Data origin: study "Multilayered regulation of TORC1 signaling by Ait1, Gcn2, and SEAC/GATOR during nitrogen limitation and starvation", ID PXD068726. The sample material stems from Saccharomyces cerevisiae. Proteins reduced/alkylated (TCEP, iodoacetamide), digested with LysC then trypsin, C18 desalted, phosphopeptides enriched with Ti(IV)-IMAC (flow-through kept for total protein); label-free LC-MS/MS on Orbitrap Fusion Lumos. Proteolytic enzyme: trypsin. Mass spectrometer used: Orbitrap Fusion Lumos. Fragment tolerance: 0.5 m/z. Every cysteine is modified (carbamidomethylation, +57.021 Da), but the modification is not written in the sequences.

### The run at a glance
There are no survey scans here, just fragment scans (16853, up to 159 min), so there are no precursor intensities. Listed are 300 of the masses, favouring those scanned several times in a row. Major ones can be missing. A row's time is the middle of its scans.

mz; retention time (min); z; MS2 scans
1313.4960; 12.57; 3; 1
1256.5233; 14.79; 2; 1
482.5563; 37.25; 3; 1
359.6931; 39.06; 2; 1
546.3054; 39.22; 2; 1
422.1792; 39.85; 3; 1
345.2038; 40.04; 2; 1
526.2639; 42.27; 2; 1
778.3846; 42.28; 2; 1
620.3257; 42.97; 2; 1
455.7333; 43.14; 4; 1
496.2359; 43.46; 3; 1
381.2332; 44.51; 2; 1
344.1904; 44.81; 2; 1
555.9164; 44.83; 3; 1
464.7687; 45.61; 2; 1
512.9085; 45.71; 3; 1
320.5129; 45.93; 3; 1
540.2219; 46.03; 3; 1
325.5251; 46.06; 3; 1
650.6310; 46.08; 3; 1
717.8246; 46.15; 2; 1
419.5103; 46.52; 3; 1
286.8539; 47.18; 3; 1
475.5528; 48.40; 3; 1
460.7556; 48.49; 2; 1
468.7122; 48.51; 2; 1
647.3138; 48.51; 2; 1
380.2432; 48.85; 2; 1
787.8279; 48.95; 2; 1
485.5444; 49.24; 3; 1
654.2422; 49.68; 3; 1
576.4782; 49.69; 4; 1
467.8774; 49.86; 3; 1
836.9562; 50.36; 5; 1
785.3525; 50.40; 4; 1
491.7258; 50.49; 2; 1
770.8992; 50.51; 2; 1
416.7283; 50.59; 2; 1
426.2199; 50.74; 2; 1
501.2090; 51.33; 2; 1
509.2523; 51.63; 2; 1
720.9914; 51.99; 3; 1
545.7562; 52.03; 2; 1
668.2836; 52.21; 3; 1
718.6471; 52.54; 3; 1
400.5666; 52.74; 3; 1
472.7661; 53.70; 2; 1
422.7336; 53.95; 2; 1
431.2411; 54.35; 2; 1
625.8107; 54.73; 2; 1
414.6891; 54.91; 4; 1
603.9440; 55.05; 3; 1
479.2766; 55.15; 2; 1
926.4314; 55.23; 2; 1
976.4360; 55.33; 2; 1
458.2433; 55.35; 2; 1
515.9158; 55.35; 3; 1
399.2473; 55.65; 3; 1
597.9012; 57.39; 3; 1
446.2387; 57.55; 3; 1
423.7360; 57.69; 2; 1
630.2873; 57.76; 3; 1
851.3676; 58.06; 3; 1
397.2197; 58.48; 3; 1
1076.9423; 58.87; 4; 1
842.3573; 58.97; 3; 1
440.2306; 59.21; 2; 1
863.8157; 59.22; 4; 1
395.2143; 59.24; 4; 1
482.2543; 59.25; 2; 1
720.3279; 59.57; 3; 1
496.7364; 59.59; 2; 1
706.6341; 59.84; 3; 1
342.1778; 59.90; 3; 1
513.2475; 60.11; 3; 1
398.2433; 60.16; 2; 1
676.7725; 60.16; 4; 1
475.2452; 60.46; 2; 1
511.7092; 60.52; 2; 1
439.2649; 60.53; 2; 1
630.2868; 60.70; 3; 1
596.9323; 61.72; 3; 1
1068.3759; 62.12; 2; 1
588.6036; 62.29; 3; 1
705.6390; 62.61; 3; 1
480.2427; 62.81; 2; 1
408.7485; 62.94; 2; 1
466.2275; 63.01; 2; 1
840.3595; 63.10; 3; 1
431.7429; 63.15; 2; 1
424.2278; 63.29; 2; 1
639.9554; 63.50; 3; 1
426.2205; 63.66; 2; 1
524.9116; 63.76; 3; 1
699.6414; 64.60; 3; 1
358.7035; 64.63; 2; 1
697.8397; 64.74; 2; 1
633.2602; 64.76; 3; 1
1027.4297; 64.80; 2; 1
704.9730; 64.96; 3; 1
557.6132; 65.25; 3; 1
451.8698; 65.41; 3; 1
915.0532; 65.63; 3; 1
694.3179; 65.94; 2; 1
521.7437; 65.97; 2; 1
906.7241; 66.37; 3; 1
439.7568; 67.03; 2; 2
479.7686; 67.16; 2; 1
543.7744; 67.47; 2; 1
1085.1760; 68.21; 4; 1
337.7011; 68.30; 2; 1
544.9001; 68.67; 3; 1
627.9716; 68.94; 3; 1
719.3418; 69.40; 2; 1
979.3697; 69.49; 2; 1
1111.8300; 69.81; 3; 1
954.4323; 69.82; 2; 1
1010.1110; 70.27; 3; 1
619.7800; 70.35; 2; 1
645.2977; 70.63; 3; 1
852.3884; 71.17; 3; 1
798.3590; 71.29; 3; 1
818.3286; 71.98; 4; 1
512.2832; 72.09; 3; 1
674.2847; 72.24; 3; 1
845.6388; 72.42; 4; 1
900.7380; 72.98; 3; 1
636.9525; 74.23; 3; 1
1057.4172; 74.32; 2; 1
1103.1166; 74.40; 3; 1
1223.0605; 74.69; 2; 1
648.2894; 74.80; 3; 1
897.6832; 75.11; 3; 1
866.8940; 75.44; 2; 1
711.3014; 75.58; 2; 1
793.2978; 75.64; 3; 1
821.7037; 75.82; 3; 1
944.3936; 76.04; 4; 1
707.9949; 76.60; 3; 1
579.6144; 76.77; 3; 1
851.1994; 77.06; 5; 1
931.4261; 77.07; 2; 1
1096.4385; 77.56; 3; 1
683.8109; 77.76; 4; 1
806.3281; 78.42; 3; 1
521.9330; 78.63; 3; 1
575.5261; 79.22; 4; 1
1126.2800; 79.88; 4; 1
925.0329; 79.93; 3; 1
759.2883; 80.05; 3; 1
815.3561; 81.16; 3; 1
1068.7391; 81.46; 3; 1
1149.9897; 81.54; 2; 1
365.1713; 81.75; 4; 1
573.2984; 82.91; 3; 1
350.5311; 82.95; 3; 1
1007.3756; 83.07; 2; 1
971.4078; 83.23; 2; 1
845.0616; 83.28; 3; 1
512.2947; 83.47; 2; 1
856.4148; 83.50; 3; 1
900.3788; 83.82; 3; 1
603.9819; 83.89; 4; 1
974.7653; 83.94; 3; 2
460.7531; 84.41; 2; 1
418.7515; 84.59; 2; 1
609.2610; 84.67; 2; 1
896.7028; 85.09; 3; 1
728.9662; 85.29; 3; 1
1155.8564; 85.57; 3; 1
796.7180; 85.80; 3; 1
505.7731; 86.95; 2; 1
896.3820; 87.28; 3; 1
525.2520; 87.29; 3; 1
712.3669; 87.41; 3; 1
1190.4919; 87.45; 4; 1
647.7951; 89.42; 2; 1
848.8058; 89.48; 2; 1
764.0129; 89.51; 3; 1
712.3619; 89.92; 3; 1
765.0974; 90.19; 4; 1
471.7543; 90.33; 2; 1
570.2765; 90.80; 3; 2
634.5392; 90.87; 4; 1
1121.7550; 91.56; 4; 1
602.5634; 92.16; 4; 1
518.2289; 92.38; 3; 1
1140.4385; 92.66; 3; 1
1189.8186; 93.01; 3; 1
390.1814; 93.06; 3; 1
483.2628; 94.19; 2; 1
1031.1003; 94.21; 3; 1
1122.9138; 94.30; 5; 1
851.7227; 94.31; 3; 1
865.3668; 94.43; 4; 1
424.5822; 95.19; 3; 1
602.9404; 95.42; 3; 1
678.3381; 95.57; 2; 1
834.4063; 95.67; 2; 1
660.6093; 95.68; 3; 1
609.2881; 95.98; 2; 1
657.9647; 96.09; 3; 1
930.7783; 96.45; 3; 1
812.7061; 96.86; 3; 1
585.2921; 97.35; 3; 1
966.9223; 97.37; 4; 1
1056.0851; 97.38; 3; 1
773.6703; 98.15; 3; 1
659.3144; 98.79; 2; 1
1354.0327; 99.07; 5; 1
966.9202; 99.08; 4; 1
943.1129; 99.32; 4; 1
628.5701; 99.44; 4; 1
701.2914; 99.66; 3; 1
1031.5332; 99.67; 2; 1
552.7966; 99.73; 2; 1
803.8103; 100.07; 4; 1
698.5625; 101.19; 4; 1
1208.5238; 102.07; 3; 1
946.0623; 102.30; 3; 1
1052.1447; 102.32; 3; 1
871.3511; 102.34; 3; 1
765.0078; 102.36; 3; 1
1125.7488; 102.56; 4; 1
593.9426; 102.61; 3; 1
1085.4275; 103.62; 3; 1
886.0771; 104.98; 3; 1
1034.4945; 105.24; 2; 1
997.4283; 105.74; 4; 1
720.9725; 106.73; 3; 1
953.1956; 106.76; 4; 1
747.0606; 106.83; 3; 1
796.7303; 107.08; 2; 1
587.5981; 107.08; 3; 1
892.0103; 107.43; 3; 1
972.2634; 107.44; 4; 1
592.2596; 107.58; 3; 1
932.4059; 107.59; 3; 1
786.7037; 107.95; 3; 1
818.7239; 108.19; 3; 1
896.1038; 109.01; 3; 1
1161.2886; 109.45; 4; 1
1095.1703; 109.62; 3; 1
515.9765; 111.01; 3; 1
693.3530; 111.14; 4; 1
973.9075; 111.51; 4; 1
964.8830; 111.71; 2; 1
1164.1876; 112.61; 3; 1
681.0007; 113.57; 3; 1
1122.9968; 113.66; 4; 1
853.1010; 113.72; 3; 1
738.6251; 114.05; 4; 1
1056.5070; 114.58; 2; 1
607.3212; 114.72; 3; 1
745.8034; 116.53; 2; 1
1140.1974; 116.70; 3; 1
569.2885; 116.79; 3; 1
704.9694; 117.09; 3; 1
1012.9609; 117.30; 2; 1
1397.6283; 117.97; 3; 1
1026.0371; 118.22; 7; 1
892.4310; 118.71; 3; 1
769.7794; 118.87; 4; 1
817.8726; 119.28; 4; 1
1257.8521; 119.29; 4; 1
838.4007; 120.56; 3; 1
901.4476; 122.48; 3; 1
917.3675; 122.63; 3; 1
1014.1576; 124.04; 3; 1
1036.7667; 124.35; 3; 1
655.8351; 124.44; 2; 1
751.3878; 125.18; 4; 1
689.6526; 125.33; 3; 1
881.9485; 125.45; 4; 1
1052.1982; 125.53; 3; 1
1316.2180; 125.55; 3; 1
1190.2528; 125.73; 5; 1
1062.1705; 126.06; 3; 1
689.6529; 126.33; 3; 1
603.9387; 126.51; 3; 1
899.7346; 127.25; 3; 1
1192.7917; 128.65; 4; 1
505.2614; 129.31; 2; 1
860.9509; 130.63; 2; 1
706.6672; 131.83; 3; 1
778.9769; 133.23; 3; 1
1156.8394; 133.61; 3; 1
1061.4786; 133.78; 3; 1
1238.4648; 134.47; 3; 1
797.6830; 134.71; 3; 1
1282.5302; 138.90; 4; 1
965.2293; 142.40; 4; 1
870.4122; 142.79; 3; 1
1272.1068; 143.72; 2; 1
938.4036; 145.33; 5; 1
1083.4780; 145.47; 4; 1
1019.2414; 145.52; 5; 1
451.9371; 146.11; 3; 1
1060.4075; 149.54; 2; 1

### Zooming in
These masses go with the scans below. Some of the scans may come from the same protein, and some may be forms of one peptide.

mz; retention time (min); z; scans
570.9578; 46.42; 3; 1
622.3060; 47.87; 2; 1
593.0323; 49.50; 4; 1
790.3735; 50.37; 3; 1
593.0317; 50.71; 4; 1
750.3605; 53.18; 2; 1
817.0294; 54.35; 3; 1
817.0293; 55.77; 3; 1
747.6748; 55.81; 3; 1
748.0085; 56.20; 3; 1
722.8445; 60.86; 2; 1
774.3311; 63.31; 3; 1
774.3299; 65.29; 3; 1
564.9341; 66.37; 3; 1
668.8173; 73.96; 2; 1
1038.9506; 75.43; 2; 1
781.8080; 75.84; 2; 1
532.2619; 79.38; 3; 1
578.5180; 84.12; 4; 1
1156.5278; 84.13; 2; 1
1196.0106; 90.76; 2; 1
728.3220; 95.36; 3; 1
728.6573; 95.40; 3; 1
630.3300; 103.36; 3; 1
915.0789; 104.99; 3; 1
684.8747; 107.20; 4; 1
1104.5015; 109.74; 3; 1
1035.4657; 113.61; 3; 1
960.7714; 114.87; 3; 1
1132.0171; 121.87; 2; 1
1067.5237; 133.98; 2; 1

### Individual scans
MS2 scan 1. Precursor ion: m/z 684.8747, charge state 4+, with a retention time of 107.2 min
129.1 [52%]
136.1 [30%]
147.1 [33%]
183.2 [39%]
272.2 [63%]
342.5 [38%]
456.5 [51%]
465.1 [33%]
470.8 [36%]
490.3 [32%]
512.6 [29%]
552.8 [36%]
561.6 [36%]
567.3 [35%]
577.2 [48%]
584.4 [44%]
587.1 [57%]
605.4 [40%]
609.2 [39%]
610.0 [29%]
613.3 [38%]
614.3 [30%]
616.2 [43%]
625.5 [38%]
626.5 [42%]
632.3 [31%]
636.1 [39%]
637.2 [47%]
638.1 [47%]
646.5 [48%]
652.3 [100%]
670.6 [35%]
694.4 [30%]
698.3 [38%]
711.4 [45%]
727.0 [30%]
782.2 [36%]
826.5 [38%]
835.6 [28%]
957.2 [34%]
Likeliest peptide: LGADRVVVATSSSLLHTPVDLNNETK, 60%
Protein: 5-methyltetrahydropteroyltriglutamate--homocysteine methyltransferase (MET6, P05694), if the peptide is right
Interpreted peaks: 147.1 (y1) | 605.4 (y5) | 711.4 (b7) | 129.1 (y1-H2O)

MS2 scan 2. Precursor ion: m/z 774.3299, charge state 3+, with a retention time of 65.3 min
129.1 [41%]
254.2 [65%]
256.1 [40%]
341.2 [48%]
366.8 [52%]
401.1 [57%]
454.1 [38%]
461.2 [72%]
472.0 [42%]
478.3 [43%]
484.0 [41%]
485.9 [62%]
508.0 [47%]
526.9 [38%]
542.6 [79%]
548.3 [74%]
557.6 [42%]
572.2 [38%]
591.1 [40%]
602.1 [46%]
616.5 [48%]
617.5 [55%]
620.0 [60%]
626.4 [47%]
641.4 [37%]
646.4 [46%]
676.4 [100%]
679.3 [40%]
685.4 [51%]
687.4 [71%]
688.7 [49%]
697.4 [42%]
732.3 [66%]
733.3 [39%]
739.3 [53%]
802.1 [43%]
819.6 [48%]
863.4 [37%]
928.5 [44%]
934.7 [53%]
Likeliest peptide: RPTSPSIS(+79.97)GSGSGGNS(+79.97)PSSSAGAR, 15% or RPTSPSISGSGS(+79.97)GGNS(+79.97)PSSSAGAR, 10% or RPTSPSISGS(+79.97)GSGGNS(+79.97)PSSSAGAR, 10% or RPTSPSIS(+79.97)GS(+79.97)GSGGNSPSSSAGAR, 10%
The doubt is over which residue is modified.
Protein: Serine/threonine-protein kinase PTK2/STK2 (PTK2, P47116), if the peptide is right
Interpreted peaks for the first candidate: 461.2 (y5) | 548.3 (y6) | 732.3 (y8) | 254.2 (b2) | 739.3 (b7) | 129.1 (a1) | 626.4 (b13^2 or b6) | 733.3 (y8 M+1)

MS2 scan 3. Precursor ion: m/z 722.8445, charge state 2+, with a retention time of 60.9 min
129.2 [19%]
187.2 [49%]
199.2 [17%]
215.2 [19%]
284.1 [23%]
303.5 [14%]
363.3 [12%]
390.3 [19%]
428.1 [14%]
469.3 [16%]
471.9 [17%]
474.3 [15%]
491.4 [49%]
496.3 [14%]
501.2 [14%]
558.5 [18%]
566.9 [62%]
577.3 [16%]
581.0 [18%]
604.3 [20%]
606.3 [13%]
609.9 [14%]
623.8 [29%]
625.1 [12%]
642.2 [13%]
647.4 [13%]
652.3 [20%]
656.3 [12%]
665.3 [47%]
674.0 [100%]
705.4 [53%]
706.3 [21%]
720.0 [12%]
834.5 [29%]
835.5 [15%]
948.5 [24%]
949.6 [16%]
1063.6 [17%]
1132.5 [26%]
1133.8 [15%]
Likeliest peptide: TLS(+79.97)DNETITSRK, 99%
Protein: Arrestin-related trafficking adapter 3 (ALY2, P47029)
Interpreted peaks: 390.3 (y3) | 491.4 (y4) | 604.3 (y5) | 705.4 (y6) | 834.5 (y7) | 948.5 (y8) | 1063.6 (y9) | 215.2 (b2) | 129.2 (y1-H2O) | 474.3 (y4-NH3) | 1132.5 (y10-H3PO4) | 566.9 (y10-H3PO4^2) | 284.1 (b3-H3PO4) | 187.2 (a2) | 469.3 (a4) | 674.0 (parent-H3PO4^2) | 706.3 (y6 M+1) | 835.5 (y7 M+1) | 949.6 (y8 M+1)

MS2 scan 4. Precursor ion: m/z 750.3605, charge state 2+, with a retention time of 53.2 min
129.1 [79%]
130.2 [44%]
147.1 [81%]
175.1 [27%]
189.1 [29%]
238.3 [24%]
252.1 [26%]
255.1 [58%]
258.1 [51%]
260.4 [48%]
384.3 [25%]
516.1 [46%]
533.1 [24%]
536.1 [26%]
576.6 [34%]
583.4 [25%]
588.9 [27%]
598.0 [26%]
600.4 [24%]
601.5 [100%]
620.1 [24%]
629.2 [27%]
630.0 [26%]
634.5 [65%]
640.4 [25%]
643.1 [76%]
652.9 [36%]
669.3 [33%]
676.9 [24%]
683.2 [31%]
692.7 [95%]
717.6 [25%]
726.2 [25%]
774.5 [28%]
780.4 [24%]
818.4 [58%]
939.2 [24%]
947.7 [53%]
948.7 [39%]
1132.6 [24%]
Likeliest peptide: VTS(+79.97)GKETALEEQK, 75% or VT(+79.97)SGKETALEEQK, 25%
The doubt is over which residue is modified.
Protein: Rho-type GTPase-activating protein 1 (RGA1, P39083)
Interpreted peaks for the first candidate: 147.1 (y1) | 533.1 (y4) | 717.6 (y6) | 818.4 (y7) | 947.7 (y8) | 1132.6 (y10) | 129.1 (y1-H2O) | 629.2 (y5-NH3) | 601.5 (y11-H3PO4^2) | 536.1 (b5-NH3) | 948.7 (y8 M+1)

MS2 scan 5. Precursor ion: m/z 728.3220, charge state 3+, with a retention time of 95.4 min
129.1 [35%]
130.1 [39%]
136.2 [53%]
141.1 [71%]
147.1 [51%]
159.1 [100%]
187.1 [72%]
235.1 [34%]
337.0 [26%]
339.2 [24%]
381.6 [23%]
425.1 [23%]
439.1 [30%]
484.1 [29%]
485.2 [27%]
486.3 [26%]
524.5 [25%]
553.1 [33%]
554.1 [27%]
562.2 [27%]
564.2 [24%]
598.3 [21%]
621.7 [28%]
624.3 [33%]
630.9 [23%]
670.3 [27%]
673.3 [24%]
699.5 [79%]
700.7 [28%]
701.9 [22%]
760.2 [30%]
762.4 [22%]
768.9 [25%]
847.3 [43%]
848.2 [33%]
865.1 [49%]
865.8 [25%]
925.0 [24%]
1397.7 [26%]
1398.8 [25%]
Likeliest peptide: GEST(+79.97)PPHPPENLSSSFYEK, 75% or GES(+79.97)TPPHPPENLSSSFYEK, 15%
The doubt is over which residue is modified.
Protein: Aspartokinase (HOM3, P10869)
Interpreted peaks for the first candidate: 147.1 (y1) | 439.1 (y3) | 673.3 (y5) | 337.0 (y5^2) | 760.2 (y6) | 847.3 (y7) | 1397.7 (y12) | 699.5 (y12^2) | 865.1 (y15^2) | 187.1 (b2) | 129.1 (y1-H2O) | 159.1 (a2) | 136.2 (imm Y) | 1398.8 (y12 M+1)

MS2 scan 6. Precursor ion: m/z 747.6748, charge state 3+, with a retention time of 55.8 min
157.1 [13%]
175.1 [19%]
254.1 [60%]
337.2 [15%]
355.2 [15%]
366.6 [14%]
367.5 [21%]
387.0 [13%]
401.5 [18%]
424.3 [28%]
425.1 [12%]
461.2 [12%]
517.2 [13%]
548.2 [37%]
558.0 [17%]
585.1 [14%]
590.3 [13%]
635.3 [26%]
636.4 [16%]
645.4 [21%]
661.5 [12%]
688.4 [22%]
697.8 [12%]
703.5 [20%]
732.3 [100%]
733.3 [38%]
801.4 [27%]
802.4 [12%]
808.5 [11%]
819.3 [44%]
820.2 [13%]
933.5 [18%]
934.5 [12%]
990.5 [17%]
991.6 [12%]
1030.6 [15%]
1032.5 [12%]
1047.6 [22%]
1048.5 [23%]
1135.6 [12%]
Likeliest peptide: RPTS(+79.97)PSISGSGSGGNSPSSSAGAR, 75% or RPTSPS(+79.97)ISGSGSGGNSPSSSAGAR, 10% or RPT(+79.97)SPSISGSGSGGNSPSSSAGAR, 5%
The doubt is over which residue is modified.
Protein: Serine/threonine-protein kinase PTK2/STK2 (PTK2, P47116)
Interpreted peaks for the first candidate: 175.1 (y1) | 461.2 (y5) | 548.2 (y6) | 635.3 (y7) | 732.3 (y8) | 933.5 (y10) | 990.5 (y11) | 1047.6 (y12) | 254.1 (b2) | 355.2 (b3) | 157.1 (y1-H2O) | 337.2 (b3-H2O) | 424.3 (b4-H3PO4) | 1032.5 (b10-H2O) | 801.4 (b7-H2O or y9-H2O) | 819.3 (y9 or b7) | 733.3 (y8 M+1) | 991.6 (y11 M+1)

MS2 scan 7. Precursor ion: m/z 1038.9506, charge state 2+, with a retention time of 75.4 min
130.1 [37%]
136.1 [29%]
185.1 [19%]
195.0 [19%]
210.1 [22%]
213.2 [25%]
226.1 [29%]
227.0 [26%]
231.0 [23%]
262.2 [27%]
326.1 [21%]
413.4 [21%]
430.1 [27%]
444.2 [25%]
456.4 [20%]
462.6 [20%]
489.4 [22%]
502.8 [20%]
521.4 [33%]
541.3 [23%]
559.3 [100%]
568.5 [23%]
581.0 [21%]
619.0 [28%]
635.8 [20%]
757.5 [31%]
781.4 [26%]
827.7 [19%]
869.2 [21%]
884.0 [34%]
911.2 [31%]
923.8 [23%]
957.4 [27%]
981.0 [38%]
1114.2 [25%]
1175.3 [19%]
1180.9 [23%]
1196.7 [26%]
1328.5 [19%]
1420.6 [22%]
Likeliest peptide: ETLYENSES(+79.97)RNDPSLDK, 50% or ETLYENS(+79.97)ESRNDPSLDK, 35%
The doubt is over which residue is modified.
Protein: Rho-type GTPase-activating protein 1 (RGA1, P39083)
Interpreted peaks for the first candidate: 262.2 (y2) | 559.3 (y5) | 923.8 (y15^2) | 231.0 (b2) | 130.1 (y1-NH3) | 444.2 (y4-H2O) | 541.3 (y5-H2O) | 213.2 (b2-H2O) | 326.1 (b3-H2O) | 1420.6 (b12-H3PO4) | 136.1 (imm Y)

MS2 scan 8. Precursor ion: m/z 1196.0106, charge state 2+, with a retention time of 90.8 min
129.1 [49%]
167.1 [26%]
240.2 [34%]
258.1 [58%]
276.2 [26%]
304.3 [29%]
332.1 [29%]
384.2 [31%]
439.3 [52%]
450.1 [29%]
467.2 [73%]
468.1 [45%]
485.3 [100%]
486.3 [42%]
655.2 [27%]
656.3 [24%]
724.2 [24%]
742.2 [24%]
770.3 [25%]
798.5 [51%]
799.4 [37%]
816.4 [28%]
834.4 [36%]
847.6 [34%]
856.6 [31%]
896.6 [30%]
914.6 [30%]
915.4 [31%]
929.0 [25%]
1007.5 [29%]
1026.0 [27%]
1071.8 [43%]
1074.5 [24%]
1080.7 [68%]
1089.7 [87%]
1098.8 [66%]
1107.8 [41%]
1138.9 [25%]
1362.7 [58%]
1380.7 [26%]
Likeliest peptide: KGESTPPHPPENLS(+79.97)S(+79.97)SFYEK, 40% or KGESTPPHPPENLS(+79.97)SS(+79.97)FYEK, 30% or KGESTPPHPPENLSS(+79.97)S(+79.97)FYEK, 15%
The doubt is over which residue is modified.
Protein: Aspartokinase (HOM3, P10869)
Interpreted peaks for the first candidate: 276.2 (y2) | 439.3 (y3) | 1007.5 (y7) | 896.6 (y14^2) | 834.4 (b8) | 129.1 (y1-H2O) | 655.2 (y5-H2O) | 742.2 (y6-H3PO4) | 1362.7 (y11-H3PO4) | 770.3 (y12-H2O^2) | 384.2 (b4-H2O) | 485.3 (b5-H2O) | 816.4 (b8-H2O) | 914.6 (b9-NH3) | 1074.5 (b19-H3PO4^2) | 486.3 (b5-H2O M+1)

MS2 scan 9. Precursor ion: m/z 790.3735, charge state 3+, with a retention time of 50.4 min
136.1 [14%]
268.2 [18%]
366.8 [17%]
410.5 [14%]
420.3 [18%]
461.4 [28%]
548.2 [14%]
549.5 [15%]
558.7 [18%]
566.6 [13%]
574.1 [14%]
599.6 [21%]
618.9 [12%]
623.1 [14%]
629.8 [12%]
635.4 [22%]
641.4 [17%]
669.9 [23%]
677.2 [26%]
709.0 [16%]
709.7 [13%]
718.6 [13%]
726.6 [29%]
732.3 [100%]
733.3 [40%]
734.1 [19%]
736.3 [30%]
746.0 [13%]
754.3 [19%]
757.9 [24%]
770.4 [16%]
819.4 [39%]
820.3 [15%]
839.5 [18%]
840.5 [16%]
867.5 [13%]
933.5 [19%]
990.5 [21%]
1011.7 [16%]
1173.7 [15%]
Likeliest peptide: KRPTSPSISGSGS(+79.97)GGNSPSSSAGAR, 35% or KRPTSPSISGS(+79.97)GSGGNSPSSSAGAR, 25% or KRPTSPSIS(+79.97)GSGSGGNSPSSSAGAR, 15% or KRPTS(+79.97)PSISGSGSGGNSPSSSAGAR, 15%
The doubt is over which residue is modified.
Protein: Serine/threonine-protein kinase PTK2/STK2 (PTK2, P47116)
Interpreted peaks for the first candidate: 461.4 (y5) | 548.2 (y6) | 635.4 (y7) | 732.3 (y8) | 366.8 (y8^2) | 819.4 (y9) | 410.5 (y9^2) | 933.5 (y10) | 990.5 (y11) | 754.3 (b7) | 867.5 (b8) | 1011.7 (b10) | 558.7 (y13-H3PO4^2) | 268.2 (b2-NH3) | 736.3 (b7-H2O) | 641.4 (b14-H3PO4^2) | 669.9 (b15-H3PO4^2) | 770.4 (b17-H3PO4^2) | 839.5 (a8) | 757.9 (parent-H3PO4^3) | 733.3 (y8 M+1) | 820.3 (y9 M+1)

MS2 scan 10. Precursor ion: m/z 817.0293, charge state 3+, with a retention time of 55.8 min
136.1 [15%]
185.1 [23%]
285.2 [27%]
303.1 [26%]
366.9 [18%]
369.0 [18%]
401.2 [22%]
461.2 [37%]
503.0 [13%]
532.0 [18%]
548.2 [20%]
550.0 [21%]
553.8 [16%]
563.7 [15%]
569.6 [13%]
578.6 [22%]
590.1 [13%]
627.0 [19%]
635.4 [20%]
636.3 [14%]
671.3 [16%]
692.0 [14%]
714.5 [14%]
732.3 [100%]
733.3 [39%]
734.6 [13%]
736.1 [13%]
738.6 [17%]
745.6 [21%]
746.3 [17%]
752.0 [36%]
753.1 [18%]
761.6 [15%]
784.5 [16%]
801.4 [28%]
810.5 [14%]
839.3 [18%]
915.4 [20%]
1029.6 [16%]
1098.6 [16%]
Likeliest peptide: KRPTS(+79.97)PSISGSGSGGNS(+79.97)PSSSAGAR, 40% or KRPTSPS(+79.97)ISGSGSGGNS(+79.97)PSSSAGAR, 15% or KRPTSPSISGSGS(+79.97)GGNS(+79.97)PSSSAGAR, 15% or KRPTSPSIS(+79.97)GSGSGGNS(+79.97)PSSSAGAR, 10%
The doubt is over which residue is modified.
Protein: Serine/threonine-protein kinase PTK2/STK2 (PTK2, P47116), if the peptide is right
Interpreted peaks for the first candidate: 303.1 (y3) | 461.2 (y5) | 548.2 (y6) | 732.3 (y8) | 366.9 (y8^2) | 752.0 (y17^2) | 285.2 (b2) | 801.4 (y9-H3PO4) | 401.2 (y9-H3PO4^2) | 915.4 (y10-H3PO4) | 369.0 (b7-H3PO4^2) | 569.6 (b12-H3PO4^2) | 810.5 (b17-H3PO4^2) | 784.5 (parent-H3PO4^3) | 733.3 (y8 M+1)

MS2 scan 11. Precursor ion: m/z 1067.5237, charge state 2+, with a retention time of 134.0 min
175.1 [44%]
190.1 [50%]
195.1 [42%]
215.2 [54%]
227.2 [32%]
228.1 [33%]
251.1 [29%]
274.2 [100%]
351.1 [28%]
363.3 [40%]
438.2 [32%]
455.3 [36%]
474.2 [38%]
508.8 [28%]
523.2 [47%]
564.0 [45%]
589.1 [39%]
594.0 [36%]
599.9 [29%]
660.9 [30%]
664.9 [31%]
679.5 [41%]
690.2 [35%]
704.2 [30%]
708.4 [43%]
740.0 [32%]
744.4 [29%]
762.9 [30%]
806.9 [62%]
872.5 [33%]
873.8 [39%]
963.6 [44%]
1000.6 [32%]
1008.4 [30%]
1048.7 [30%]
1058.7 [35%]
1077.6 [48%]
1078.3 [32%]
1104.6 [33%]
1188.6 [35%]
Likeliest peptide: LEIS(+79.97)PPVLQNPNEFSDVR, 90%
Protein: Rho-type GTPase-activating protein 1 (RGA1, P39083)
Interpreted peaks: 175.1 (y1) | 274.2 (y2) | 963.6 (y8) | 1077.6 (y9) | 523.2 (b4) | 215.2 (a2) | 1058.7 (parent-H2O^2)

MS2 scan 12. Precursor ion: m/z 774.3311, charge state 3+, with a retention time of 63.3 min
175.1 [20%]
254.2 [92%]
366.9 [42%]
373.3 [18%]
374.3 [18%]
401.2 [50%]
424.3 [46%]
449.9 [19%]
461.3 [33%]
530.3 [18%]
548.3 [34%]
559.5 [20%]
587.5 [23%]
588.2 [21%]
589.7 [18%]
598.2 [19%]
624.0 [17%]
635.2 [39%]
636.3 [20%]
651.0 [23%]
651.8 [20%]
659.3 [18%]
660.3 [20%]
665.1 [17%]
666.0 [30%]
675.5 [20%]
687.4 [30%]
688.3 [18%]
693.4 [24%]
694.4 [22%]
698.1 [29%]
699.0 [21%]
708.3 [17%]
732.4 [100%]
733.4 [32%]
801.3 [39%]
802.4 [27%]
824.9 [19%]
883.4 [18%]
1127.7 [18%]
Likeliest peptide: RPTS(+79.97)PSISGSGSGGNS(+79.97)PSSSAGAR, 40% or RPTS(+79.97)PS(+79.97)ISGSGSGGNSPSSSAGAR, 15% or RPTS(+79.97)PSISGSGS(+79.97)GGNSPSSSAGAR, 10% or RPT(+79.97)SPSISGSGSGGNS(+79.97)PSSSAGAR, 5%
The doubt is over which residue is modified.
Protein: Serine/threonine-protein kinase PTK2/STK2 (PTK2, P47116), if the peptide is right
Interpreted peaks for the first candidate: 175.1 (y1) | 374.3 (y4) | 461.3 (y5) | 548.3 (y6) | 635.2 (y7) | 732.4 (y8) | 366.9 (y8^2) | 708.3 (y16^2) | 254.2 (b2) | 598.2 (b12^2) | 530.3 (y6-H2O) | 587.5 (y14-H3PO4^2) | 659.3 (y16-H3PO4^2) | 424.3 (b4-H3PO4) | 401.2 (y9-H3PO4^2 or b7-H2O^2) | 733.4 (y8 M+1)

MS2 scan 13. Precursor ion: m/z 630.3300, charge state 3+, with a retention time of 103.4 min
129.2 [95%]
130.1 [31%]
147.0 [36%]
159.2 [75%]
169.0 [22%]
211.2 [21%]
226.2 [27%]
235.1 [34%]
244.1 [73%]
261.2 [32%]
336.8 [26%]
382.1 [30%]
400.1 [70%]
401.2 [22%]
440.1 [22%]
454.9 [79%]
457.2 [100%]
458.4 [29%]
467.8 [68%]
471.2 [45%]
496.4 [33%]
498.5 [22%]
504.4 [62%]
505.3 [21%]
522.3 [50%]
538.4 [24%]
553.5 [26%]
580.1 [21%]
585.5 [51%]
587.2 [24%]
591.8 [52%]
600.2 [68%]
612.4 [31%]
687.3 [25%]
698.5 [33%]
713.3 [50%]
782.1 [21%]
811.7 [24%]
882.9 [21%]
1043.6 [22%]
Likeliest peptide: DFHAELST(+79.97)PLLKPVNK, 70% or DFHAELS(+79.97)TPLLKPVNK, 30%
The doubt is over which residue is modified.
Protein: Homocitrate synthase, mitochondrial (LYS21, Q12122)
Interpreted peaks for the first candidate: 147.0 (y1) | 261.2 (y2) | 457.2 (y4) | 585.5 (y5) | 698.5 (y6) | 454.9 (y8^2) | 400.1 (b3) | 471.2 (b4) | 600.2 (b5) | 713.3 (b6) | 244.1 (y2-NH3) | 496.4 (y9-H3PO4^2) | 382.1 (b3-H2O) | 587.2 (b10-H2O^2) | 235.1 (a2) | 401.2 (b3 M+1) | 458.4 (y4 M+1)

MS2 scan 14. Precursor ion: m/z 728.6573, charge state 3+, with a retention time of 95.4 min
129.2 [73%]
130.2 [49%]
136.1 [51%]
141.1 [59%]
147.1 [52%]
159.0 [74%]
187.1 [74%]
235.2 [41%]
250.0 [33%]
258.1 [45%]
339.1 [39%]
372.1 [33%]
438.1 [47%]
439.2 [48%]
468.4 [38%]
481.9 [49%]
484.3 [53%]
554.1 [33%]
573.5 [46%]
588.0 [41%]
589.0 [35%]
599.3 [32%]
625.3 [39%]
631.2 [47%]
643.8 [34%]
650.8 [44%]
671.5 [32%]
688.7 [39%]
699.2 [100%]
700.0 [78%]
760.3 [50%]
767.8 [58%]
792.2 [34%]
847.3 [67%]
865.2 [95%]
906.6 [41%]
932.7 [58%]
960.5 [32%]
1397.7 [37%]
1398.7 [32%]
Likeliest peptide: GEST(+79.97)PPHPPENLSSSFYEK selected as M+1, 85% or GES(+79.97)TPPHPPENLSSSFYEK selected as M+1, 15%
The doubt is over which residue is modified.
Protein: Aspartokinase (HOM3, P10869)
Interpreted peaks for the first candidate: 147.1 (y1) | 439.2 (y3) | 760.3 (y6) | 847.3 (y7) | 960.5 (y8) | 650.8 (y11^2) | 1397.7 (y12) | 699.2 (y12^2) | 767.8 (y13^2) | 865.2 (y15^2) | 187.1 (b2) | 906.6 (y16-H3PO4^2) | 631.2 (b6-H2O) | 481.9 (b9-H2O^2) | 159.0 (a2) | 136.1 (imm Y) | 1398.7 (y12 M+1)

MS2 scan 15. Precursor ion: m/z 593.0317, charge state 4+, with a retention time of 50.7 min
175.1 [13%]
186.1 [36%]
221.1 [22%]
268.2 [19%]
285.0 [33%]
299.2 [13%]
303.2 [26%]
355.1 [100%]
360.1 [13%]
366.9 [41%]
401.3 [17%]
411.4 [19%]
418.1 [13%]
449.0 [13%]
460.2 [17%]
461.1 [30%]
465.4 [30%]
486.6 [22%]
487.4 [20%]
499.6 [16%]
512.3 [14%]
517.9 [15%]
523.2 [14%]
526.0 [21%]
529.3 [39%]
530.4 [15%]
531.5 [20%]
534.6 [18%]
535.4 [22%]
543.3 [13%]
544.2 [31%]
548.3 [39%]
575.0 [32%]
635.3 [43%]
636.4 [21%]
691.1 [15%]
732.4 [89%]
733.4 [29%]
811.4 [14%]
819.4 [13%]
Likeliest peptide: KRPTSPSISGSGSGGNS(+79.97)PSSSAGAR, 65% or KRPTS(+79.97)PSISGSGSGGNSPSSSAGAR, 10%
The doubt is over which residue is modified.
Protein: Serine/threonine-protein kinase PTK2/STK2 (PTK2, P47116), if the peptide is right
Interpreted peaks for the first candidate: 175.1 (y1) | 303.2 (y3) | 461.1 (y5) | 548.3 (y6) | 635.3 (y7) | 732.4 (y8) | 366.9 (y8^2) | 401.3 (y9-H3PO4^2) | 268.2 (b2-NH3) | 465.4 (b4-H2O) | 819.4 (b17^2 or b18-H3PO4^2) | 733.4 (y8 M+1)

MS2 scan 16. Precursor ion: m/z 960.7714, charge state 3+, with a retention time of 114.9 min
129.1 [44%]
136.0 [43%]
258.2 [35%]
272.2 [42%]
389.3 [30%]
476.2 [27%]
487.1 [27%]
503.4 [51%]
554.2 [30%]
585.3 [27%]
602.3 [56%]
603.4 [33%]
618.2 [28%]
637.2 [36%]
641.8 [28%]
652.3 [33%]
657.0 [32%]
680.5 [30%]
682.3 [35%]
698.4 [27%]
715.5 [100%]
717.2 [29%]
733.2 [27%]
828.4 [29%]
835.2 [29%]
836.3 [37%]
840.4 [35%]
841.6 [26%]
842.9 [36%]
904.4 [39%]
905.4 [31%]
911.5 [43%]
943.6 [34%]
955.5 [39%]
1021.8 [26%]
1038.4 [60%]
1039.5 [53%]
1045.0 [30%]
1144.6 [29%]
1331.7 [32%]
Likeliest peptide: DNDSHTGLDT(+79.97)PNSNSTSLDILVNNQK selected as M+1, 85%
Protein: Rho-type GTPase-activating protein 1 (RGA1, P39083)
Interpreted peaks: 389.3 (y3) | 503.4 (y4) | 602.3 (y5) | 715.5 (y6) | 828.4 (y7) | 943.6 (y8) | 1331.7 (y12) | 840.4 (b8) | 955.5 (b9) | 129.1 (y1-H2O) | 258.2 (y2-NH3) | 585.3 (y5-NH3) | 698.4 (y6-NH3) | 1038.4 (b10-H3PO4)

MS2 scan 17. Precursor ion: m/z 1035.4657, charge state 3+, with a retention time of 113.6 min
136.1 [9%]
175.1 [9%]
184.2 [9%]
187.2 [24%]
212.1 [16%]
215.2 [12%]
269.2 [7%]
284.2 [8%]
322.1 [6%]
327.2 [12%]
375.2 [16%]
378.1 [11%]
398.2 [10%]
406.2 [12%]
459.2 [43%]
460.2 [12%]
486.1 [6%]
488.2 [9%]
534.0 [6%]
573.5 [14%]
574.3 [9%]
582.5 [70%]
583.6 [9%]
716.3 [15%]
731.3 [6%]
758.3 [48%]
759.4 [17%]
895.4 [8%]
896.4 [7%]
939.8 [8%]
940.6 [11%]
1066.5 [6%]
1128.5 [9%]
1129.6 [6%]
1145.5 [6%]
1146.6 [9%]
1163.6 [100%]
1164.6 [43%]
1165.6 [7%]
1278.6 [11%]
Likeliest peptide: TLS(+79.97)NPNDFQEPNYLLDPGNHPSDHFR, 65% or TLSNPNDFQEPNY(+79.97)LLDPGNHPSDHFR, 25% or T(+79.97)LSNPNDFQEPNYLLDPGNHPSDHFR, 10%
The doubt is over which residue is modified.
Protein: Dihydrosphingosine 1-phosphate phosphatase LCB3 (LCB3, P47013)
Interpreted peaks for the first candidate: 175.1 (y1) | 322.1 (y2) | 459.2 (y3) | 574.3 (y4) | 758.3 (y6) | 895.4 (y7) | 1066.5 (y9) | 534.0 (y9^2) | 1163.6 (y10) | 582.5 (y10^2) | 1278.6 (y11) | 215.2 (b2) | 1145.5 (y10-H2O) | 1146.6 (y10-NH3) | 284.2 (b3-H3PO4) | 398.2 (b4-H3PO4) | 1128.5 (b10-H3PO4) | 187.2 (a2) | 136.1 (imm Y) | 460.2 (y3 M+1) | 759.4 (y6 M+1) | 1129.6 (b10-H3PO4 M+1) | 1164.6 (y10 M+1)

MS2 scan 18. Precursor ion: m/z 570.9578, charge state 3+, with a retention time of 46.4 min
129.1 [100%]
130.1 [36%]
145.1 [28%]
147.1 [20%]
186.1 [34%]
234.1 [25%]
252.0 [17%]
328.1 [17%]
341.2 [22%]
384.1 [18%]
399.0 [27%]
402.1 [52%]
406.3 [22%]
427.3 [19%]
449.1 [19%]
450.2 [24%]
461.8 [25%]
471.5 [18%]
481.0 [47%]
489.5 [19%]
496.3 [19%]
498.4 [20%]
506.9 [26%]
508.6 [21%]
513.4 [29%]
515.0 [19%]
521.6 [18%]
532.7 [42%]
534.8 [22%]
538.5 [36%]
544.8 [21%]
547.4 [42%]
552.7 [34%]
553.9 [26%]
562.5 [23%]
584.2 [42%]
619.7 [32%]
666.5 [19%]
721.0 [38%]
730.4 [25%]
Likeliest peptide: ATGKQDSNVKLS(+79.97)PASK, 80% or ATGKQDS(+79.97)NVKLSPASK, 10%
The doubt is over which residue is modified.
Protein: Rho-type GTPase-activating protein 1 (RGA1, P39083)
Interpreted peaks for the first candidate: 147.1 (y1) | 234.1 (y2) | 402.1 (y4) | 129.1 (y1-H2O) | 384.1 (y4-H2O) | 721.0 (y14-H3PO4^2) | 341.2 (b4-NH3) | 730.4 (b14-H2O^2) | 145.1 (a2) | 584.2 (y6-H3PO4 or b6-NH3) | 538.5 (parent-H3PO4^3)

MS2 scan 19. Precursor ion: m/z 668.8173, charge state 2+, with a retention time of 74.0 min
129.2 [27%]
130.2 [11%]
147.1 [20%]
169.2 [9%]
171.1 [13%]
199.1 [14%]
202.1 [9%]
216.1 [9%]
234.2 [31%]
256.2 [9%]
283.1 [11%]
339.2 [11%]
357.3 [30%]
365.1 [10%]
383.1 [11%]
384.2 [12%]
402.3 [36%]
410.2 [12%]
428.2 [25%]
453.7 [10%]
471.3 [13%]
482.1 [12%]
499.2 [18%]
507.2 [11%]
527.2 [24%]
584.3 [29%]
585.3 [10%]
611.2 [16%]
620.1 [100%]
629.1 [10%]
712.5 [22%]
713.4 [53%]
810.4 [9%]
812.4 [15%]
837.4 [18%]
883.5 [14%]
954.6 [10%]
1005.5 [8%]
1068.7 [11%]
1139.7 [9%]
Likeliest peptide: (-17.03)-QDSNVKLS(+79.97)PASK, 99%
Protein: Rho-type GTPase-activating protein 1 (RGA1, P39083)
Interpreted peaks: 147.1 (y1) | 234.2 (y2) | 402.3 (y4) | 810.4 (y7) | 428.2 (b4) | 527.2 (b5) | 129.2 (y1-H2O) | 216.1 (y2-H2O) | 471.3 (y5-H3PO4) | 584.3 (y6-H3PO4) | 712.5 (y7-H3PO4) | 410.2 (b4-H2O) | 837.4 (b8-H3PO4) | 199.1 (a2) | 499.2 (a5) | 1005.5 (b10-H3PO4 or y9-H2O) | 620.1 (parent-H3PO4^2) | 585.3 (y6-H3PO4 M+1)

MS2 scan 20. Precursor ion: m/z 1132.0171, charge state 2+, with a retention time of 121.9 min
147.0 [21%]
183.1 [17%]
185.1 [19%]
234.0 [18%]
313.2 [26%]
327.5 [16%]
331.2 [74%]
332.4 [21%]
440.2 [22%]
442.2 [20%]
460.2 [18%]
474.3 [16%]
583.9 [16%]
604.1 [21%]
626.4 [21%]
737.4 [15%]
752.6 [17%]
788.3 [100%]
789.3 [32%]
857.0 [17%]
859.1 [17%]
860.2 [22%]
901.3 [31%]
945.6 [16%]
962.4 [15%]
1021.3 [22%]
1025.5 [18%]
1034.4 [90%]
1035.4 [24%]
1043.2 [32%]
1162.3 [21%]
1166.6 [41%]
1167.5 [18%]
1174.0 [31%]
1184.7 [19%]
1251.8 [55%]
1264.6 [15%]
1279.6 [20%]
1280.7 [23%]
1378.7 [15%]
Likeliest peptide: T(+79.97)FSRPAS(+79.97)LVNEIPSGSEPSK, 45% or TFS(+79.97)RPAS(+79.97)LVNEIPSGSEPSK, 45% or T(+79.97)FS(+79.97)RPASLVNEIPSGSEPSK, 5%
The doubt is over which residue is modified.
Protein: Rho-type GTPase-activating protein 1 (RGA1, P39083)
Interpreted peaks for the first candidate: 147.0 (y1) | 234.0 (y2) | 331.2 (y3) | 460.2 (y4) | 604.1 (y6) | 788.3 (y8) | 901.3 (y9) | 859.1 (b15^2) | 313.2 (y3-H2O) | 442.2 (y4-H2O) | 474.3 (b4-H3PO4) | 1021.3 (b9-H3PO4) | 1264.6 (b11-H3PO4) | 789.3 (y8 M+1)

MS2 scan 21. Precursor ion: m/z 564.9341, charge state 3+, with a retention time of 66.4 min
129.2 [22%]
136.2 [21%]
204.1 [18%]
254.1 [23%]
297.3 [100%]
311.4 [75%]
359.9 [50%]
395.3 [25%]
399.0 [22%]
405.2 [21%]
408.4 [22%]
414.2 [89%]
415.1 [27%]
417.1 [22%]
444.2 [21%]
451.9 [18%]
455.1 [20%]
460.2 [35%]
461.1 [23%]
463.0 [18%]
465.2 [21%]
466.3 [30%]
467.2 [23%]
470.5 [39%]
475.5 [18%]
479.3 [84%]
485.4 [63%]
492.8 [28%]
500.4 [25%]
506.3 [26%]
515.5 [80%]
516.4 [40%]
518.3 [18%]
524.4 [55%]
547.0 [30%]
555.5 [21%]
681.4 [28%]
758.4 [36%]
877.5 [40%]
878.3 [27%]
Likeliest peptide: NRSPS(+79.97)PPPVYDAQGK, 75% or NRS(+79.97)PSPPPVYDAQGK, 20%
The doubt is over which residue is modified.
Protein: Branchpoint-bridging protein (MSL5, Q12186)
Interpreted peaks for the first candidate: 204.1 (y2) | 518.3 (y5) | 877.5 (y8) | 455.1 (b4) | 129.2 (y1-H2O) | 254.1 (b2-NH3) | 524.4 (b5-H3PO4) | 359.9 (b7-H3PO4^2) | 408.4 (b8-H3PO4^2) | 311.4 (b6-H3PO4^2 or b5^2) | 681.4 (y6 or b12^2) | 878.3 (y8 M+1)

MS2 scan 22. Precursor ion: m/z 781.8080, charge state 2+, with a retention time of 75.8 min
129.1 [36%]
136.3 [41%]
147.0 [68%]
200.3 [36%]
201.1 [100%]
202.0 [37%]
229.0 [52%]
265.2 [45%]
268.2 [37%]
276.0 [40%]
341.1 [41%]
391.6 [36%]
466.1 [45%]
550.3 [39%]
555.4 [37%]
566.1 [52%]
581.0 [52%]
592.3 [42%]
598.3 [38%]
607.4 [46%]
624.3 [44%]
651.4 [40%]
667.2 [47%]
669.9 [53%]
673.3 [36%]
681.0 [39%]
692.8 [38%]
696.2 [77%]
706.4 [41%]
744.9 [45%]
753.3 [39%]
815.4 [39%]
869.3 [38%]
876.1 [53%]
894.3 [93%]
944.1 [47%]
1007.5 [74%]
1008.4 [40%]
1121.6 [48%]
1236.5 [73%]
Likeliest peptide: VEDNLS(+79.97)EDDSTMK, 98%
Protein: Serine/threonine-protein kinase PTK2/STK2 (PTK2, P47116)
Interpreted peaks: 147.0 (y1) | 466.1 (y4) | 581.0 (y5) | 696.2 (y6) | 229.0 (b2) | 894.3 (y8-H3PO4) | 201.1 (a2)

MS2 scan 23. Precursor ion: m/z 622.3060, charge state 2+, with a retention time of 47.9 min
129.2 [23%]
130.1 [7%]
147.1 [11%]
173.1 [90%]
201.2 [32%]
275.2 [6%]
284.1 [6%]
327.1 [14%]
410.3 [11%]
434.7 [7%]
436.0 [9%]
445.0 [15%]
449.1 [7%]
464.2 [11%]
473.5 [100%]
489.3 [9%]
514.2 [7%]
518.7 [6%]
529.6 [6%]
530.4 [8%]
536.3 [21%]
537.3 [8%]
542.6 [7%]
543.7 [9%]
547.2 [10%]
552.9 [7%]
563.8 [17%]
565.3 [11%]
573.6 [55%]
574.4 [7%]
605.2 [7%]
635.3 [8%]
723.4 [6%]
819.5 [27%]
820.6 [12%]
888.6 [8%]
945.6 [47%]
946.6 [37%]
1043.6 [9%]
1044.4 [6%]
Likeliest peptide: SLGS(+79.97)PSVSSSKK, 98%
Protein: Serine/threonine-protein kinase PTK2/STK2 (PTK2, P47116)
Interpreted peaks: 147.1 (y1) | 275.2 (y2) | 536.3 (y5) | 635.3 (y6) | 819.5 (y8) | 410.3 (y8^2) | 1043.6 (y10) | 201.2 (b2) | 129.2 (y1-H2O) | 888.6 (y9-H3PO4) | 445.0 (y9-H3PO4^2) | 945.6 (y10-H3PO4) | 473.5 (y10-H3PO4^2) | 327.1 (b4-H3PO4) | 173.1 (a2) | 573.6 (parent-H3PO4^2) | 537.3 (y5 M+1) | 820.6 (y8 M+1) | 1044.4 (y10 M+1)

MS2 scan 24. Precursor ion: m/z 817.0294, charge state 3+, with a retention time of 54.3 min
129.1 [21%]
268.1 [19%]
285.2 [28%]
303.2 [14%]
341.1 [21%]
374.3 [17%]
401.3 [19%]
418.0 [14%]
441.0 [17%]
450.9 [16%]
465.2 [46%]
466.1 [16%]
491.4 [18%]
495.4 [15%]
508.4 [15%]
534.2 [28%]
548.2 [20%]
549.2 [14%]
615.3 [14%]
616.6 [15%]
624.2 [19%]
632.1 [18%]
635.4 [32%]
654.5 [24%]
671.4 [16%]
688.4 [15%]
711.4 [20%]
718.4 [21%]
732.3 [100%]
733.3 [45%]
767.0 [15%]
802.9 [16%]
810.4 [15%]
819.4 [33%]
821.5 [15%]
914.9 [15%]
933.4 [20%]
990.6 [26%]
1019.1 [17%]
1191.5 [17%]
Likeliest peptide: KRPTS(+79.97)PS(+79.97)ISGSGSGGNSPSSSAGAR, 25% or KRPT(+79.97)S(+79.97)PSISGSGSGGNSPSSSAGAR, 25% or KRPTS(+79.97)PSIS(+79.97)GSGSGGNSPSSSAGAR, 10% or KRPTS(+79.97)PSISGS(+79.97)GSGGNSPSSSAGAR, 10%
The doubt is over which residue is modified.
Protein: Serine/threonine-protein kinase PTK2/STK2 (PTK2, P47116), if the peptide is right
Interpreted peaks for the first candidate: 303.2 (y3) | 548.2 (y6) | 635.4 (y7) | 732.3 (y8) | 819.4 (y9) | 933.4 (y10) | 990.6 (y11) | 1191.5 (y14) | 285.2 (b2) | 802.9 (y19-H3PO4^2) | 465.2 (b8-H3PO4^2) | 767.0 (b16-H3PO4^2) | 810.4 (b17-H3PO4^2) | 374.3 (y4 or b6^2) | 733.3 (y8 M+1)

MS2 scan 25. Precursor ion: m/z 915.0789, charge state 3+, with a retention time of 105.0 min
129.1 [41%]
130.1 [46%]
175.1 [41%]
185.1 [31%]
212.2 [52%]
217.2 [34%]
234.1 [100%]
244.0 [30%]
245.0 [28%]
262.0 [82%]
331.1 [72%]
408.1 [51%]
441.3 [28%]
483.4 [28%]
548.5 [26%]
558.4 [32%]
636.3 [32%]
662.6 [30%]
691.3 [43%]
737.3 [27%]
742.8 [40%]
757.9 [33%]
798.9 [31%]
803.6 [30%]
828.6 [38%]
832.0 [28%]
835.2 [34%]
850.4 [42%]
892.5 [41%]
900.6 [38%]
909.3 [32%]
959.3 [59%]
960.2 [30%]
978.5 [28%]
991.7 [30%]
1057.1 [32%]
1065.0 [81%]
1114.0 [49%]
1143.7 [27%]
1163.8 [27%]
Likeliest peptide: unassigned

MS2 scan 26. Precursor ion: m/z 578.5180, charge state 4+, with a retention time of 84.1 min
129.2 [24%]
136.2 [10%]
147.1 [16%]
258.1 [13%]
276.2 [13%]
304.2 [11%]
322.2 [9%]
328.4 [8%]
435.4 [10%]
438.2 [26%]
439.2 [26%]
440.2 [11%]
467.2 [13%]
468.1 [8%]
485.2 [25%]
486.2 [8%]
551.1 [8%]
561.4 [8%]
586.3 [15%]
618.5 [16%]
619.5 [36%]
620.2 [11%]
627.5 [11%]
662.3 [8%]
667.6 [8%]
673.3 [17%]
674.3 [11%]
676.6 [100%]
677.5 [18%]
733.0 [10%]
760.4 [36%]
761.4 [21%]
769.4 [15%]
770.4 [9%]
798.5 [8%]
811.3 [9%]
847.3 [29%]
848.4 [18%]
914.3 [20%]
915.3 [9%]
Likeliest peptide: KGEST(+79.97)PPHPPENLSSSFYEK, 65% or KGES(+79.97)TPPHPPENLSSSFYEK, 35%
The doubt is over which residue is modified.
Protein: Aspartokinase (HOM3, P10869)
Interpreted peaks for the first candidate: 147.1 (y1) | 276.2 (y2) | 439.2 (y3) | 586.3 (y4) | 673.3 (y5) | 760.4 (y6) | 847.3 (y7) | 914.3 (b8) | 619.5 (b11^2) | 676.6 (b12^2) | 733.0 (b13^2) | 258.1 (y2-H2O) | 485.2 (b5-H3PO4) | 627.5 (b12-H3PO4^2) | 136.2 (imm Y) | 486.2 (b5-H3PO4 M+1) | 761.4 (y6 M+1) | 848.4 (y7 M+1) | 915.3 (b8 M+1)

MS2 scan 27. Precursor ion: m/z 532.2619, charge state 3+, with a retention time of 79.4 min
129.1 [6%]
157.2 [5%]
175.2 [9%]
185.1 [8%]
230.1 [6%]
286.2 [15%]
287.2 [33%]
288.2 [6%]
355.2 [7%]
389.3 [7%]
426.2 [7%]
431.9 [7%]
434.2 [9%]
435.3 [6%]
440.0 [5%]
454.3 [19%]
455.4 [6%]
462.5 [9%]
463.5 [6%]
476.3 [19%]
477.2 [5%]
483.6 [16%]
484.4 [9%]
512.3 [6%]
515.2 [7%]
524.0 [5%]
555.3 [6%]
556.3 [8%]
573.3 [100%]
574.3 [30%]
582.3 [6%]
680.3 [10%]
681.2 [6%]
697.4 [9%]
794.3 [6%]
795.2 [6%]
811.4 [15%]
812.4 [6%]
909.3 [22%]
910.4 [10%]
Likeliest peptide: RES(+79.97)VQDNLPSTIR, 99%
Protein: Arrestin-related trafficking adapter 3 (ALY2, P47029)
Interpreted peaks: 175.2 (y1) | 389.3 (y3) | 476.3 (y4) | 573.3 (y5) | 287.2 (y5^2) | 286.2 (b2) | 680.3 (b5) | 795.2 (b6) | 909.3 (b7) | 157.2 (y1-H2O) | 556.3 (y5-NH3) | 355.2 (b3-H3PO4) | 454.3 (b4-H3PO4) | 582.3 (b5-H3PO4) | 697.4 (b6-H3PO4) | 811.4 (b7-H3PO4) | 129.1 (a1) | 477.2 (y4 M+1) | 574.3 (y5 M+1) | 681.2 (b5 M+1) | 812.4 (b7-H3PO4 M+1) | 910.4 (b7 M+1)

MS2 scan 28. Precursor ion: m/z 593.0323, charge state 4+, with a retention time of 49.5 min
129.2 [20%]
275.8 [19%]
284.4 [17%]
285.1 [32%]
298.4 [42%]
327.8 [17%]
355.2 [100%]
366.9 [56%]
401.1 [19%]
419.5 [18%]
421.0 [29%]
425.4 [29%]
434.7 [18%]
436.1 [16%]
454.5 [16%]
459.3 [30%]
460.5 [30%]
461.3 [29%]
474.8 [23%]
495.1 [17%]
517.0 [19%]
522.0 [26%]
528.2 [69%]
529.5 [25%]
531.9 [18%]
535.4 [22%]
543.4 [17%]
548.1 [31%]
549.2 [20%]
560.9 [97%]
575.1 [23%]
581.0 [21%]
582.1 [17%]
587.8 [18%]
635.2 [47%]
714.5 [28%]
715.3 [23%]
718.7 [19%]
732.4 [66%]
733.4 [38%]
Likeliest peptide: KRPTS(+79.97)PSISGSGSGGNSPSSSAGAR, 35% or KRPTSPSISGSGSGGNS(+79.97)PSSSAGAR, 15% or KRPTSPS(+79.97)ISGSGSGGNSPSSSAGAR, 10% or KRPTSPSISGS(+79.97)GSGGNSPSSSAGAR, 5%
The doubt is over which residue is modified.
Protein: Serine/threonine-protein kinase PTK2/STK2 (PTK2, P47116), if the peptide is right
Interpreted peaks for the first candidate: 461.3 (y5) | 548.1 (y6) | 635.2 (y7) | 732.4 (y8) | 366.9 (y8^2) | 285.1 (b2) | 718.7 (b15^2) | 425.4 (b8-H3PO4^2) | 733.4 (y8 M+1)

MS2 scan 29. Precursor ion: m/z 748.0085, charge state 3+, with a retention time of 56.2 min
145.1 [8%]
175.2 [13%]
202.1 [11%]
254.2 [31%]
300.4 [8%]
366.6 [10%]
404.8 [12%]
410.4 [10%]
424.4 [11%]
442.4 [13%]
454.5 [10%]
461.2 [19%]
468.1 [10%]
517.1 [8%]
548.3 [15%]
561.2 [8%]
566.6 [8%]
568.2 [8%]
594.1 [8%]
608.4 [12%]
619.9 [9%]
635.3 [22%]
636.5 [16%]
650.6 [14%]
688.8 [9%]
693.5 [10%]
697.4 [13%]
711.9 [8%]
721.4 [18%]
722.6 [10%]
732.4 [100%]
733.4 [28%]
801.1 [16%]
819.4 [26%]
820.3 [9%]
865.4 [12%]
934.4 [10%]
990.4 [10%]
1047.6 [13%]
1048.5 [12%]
Likeliest peptide: RPTS(+79.97)PSISGSGSGGNSPSSSAGAR selected as M+1, 35% or RPTSPS(+79.97)ISGSGSGGNSPSSSAGAR selected as M+1, 25% or RPTSPSIS(+79.97)GSGSGGNSPSSSAGAR selected as M+1, 20% or RPTSPSISGS(+79.97)GSGGNSPSSSAGAR selected as M+1, 5%
The doubt is over which residue is modified.
Protein: Serine/threonine-protein kinase PTK2/STK2 (PTK2, P47116)
Interpreted peaks for the first candidate: 175.2 (y1) | 461.2 (y5) | 548.3 (y6) | 635.3 (y7) | 732.4 (y8) | 990.4 (y11) | 1047.6 (y12) | 568.2 (y13^2) | 254.2 (b2) | 934.4 (b20^2) | 608.4 (b6-H3PO4) | 721.4 (b7-H3PO4) | 404.8 (b8-H3PO4^2) | 865.4 (b9-H3PO4) | 410.4 (b7^2 or y9^2) | 819.4 (y9 or b7) | 733.4 (y8 M+1)

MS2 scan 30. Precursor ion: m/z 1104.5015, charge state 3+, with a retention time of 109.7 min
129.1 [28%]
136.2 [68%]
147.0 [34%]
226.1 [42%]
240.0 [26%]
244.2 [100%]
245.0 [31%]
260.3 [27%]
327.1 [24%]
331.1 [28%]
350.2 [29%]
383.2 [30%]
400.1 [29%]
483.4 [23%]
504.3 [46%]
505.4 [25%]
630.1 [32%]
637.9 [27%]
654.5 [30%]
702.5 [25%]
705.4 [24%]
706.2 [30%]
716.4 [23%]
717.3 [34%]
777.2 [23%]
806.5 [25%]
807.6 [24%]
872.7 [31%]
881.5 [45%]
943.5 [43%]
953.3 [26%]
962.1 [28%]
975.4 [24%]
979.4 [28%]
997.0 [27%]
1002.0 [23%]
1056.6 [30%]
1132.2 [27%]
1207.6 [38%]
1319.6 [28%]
Likeliest peptide: STSTNDFS(+79.97)ENSLDAPHDQEVIHTSNPFLK selected as M+1, 25% or STSTNDFSENS(+79.97)LDAPHDQEVIHTSNPFLK selected as M+1, 25% or STST(+79.97)NDFSENSLDAPHDQEVIHTSNPFLK selected as M+1, 15% or S(+79.97)TSTNDFSENSLDAPHDQEVIHTSNPFLK selected as M+1, 10%
The doubt is over which residue is modified.
Protein: Serine/threonine-protein kinase PTK2/STK2 (PTK2, P47116), if the peptide is right
Interpreted peaks for the first candidate: 147.0 (y1) | 260.3 (y2) | 504.3 (y4) | 705.4 (y6) | 806.5 (y7) | 943.5 (y8) | 1056.6 (y9) | 881.5 (y15^2) | 129.1 (y1-H2O)

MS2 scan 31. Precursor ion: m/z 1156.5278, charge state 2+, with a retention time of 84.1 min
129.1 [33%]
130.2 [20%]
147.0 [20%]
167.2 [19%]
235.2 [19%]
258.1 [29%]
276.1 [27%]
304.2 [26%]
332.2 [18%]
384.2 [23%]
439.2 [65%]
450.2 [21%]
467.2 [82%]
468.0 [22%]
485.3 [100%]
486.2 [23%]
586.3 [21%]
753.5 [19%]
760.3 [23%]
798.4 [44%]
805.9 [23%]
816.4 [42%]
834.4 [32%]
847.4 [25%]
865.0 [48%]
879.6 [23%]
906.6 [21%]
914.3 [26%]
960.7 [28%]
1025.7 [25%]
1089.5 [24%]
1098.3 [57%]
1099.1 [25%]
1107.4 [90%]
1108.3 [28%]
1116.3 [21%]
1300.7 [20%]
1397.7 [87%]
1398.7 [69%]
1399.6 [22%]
Likeliest peptide: KGEST(+79.97)PPHPPENLSSSFYEK selected as M+1, 65% or KGES(+79.97)TPPHPPENLSSSFYEK selected as M+1, 35%
The doubt is over which residue is modified.
Protein: Aspartokinase (HOM3, P10869)
Interpreted peaks for the first candidate: 147.0 (y1) | 276.1 (y2) | 439.2 (y3) | 586.3 (y4) | 847.4 (y7) | 1300.7 (y11) | 1397.7 (y12) | 865.0 (y15^2) | 914.3 (b8) | 129.1 (y1-H2O) | 258.1 (y2-H2O) | 906.6 (y16-H3PO4^2) | 384.2 (b4-H2O) | 485.3 (b5-H3PO4) | 816.4 (b8-H3PO4) | 760.3 (b7-NH3 or y6) | 1107.4 (parent-H3PO4^2) | 486.2 (b5-H3PO4 M+1) | 1398.7 (y12 M+1)

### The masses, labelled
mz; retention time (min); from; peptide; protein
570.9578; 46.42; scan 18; ATGKQDSNVKLS(+79.97)PASK (site uncertain); RGA1
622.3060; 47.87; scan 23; SLGS(+79.97)PSVSSSKK; PTK2
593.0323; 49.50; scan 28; KRPTS(+79.97)PSISGSGSGGNSPSSSAGAR (only a guess); PTK2, if the peptide is right
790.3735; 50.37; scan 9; KRPTSPSISGSGS(+79.97)GGNSPSSSAGAR (site uncertain); PTK2
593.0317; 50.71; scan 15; KRPTSPSISGSGSGGNS(+79.97)PSSSAGAR (uncertain); PTK2, if the peptide is right
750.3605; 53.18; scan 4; VTS(+79.97)GKETALEEQK (site uncertain); RGA1
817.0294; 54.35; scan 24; KRPTS(+79.97)PS(+79.97)ISGSGSGGNSPSSSAGAR (only a guess); PTK2, if the peptide is right
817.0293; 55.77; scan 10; KRPTS(+79.97)PSISGSGSGGNS(+79.97)PSSSAGAR (only a guess); PTK2, if the peptide is right
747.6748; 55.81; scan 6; RPTS(+79.97)PSISGSGSGGNSPSSSAGAR (site uncertain); PTK2
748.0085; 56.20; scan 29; RPTS(+79.97)PSISGSGSGGNSPSSSAGAR selected as M+1 (site uncertain); PTK2
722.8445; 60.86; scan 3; TLS(+79.97)DNETITSRK; ALY2
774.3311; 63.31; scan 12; RPTS(+79.97)PSISGSGSGGNS(+79.97)PSSSAGAR (only a guess); PTK2, if the peptide is right
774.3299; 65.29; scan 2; RPTSPSIS(+79.97)GSGSGGNS(+79.97)PSSSAGAR (only a guess); PTK2, if the peptide is right
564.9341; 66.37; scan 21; NRSPS(+79.97)PPPVYDAQGK (site uncertain); MSL5
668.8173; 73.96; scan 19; (-17.03)-QDSNVKLS(+79.97)PASK; RGA1
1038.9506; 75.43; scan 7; ETLYENSES(+79.97)RNDPSLDK (site uncertain); RGA1
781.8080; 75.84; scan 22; VEDNLS(+79.97)EDDSTMK; PTK2
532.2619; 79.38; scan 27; RES(+79.97)VQDNLPSTIR; ALY2
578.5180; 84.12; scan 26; KGEST(+79.97)PPHPPENLSSSFYEK (site uncertain); HOM3
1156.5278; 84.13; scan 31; KGEST(+79.97)PPHPPENLSSSFYEK selected as M+1 (site uncertain); HOM3
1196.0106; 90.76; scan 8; KGESTPPHPPENLS(+79.97)S(+79.97)SFYEK (site uncertain); HOM3
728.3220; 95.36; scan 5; GEST(+79.97)PPHPPENLSSSFYEK (site uncertain); HOM3
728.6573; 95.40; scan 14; GEST(+79.97)PPHPPENLSSSFYEK selected as M+1 (site uncertain); HOM3
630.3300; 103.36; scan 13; DFHAELST(+79.97)PLLKPVNK (site uncertain); LYS21
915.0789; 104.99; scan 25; not assigned; -
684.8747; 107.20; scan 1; LGADRVVVATSSSLLHTPVDLNNETK (uncertain); MET6, if the peptide is right
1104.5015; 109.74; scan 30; STSTNDFS(+79.97)ENSLDAPHDQEVIHTSNPFLK selected as M+1 (only a guess); PTK2, if the peptide is right
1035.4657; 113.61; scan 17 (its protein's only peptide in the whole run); TLS(+79.97)NPNDFQEPNYLLDPGNHPSDHFR (site uncertain); LCB3 (rests on one peptide)
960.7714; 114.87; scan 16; DNDSHTGLDT(+79.97)PNSNSTSLDILVNNQK selected as M+1; RGA1
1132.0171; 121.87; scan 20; T(+79.97)FSRPAS(+79.97)LVNEIPSGSEPSK (site uncertain); RGA1
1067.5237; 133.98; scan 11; LEIS(+79.97)PPVLQNPNEFSDVR; RGA1

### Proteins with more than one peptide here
- Scans 3 and 27: 2 peptides of Arrestin-related trafficking adapter 3 (ALY2, P47029). These scans cover residues 153-164 and 836-848 of its 1046 residues.
- Scans 4, 7, 11, 16, 18, 19 and 20: 7 peptides of Rho-type GTPase-activating protein 1 (RGA1, P39083). These scans cover residues 170-189, 434-449, 461-486, 501-513, 587-603 and 746-763 of its 1007 residues.
- Scans 5, 8, 14, 26 and 31: 2 peptides of Aspartokinase (HOM3, P10869). These scans cover residues 329-348 of its 527 residues.
- Scans 6, 9, 22, 23 and 29: 4 peptides of Serine/threonine-protein kinase PTK2/STK2 (PTK2, P47116). These scans cover residues 53-77, 706-718 and 781-792 of its 818 residues. Scans 2, 10, 12, 15, 24, 28 and 30 may belong here too.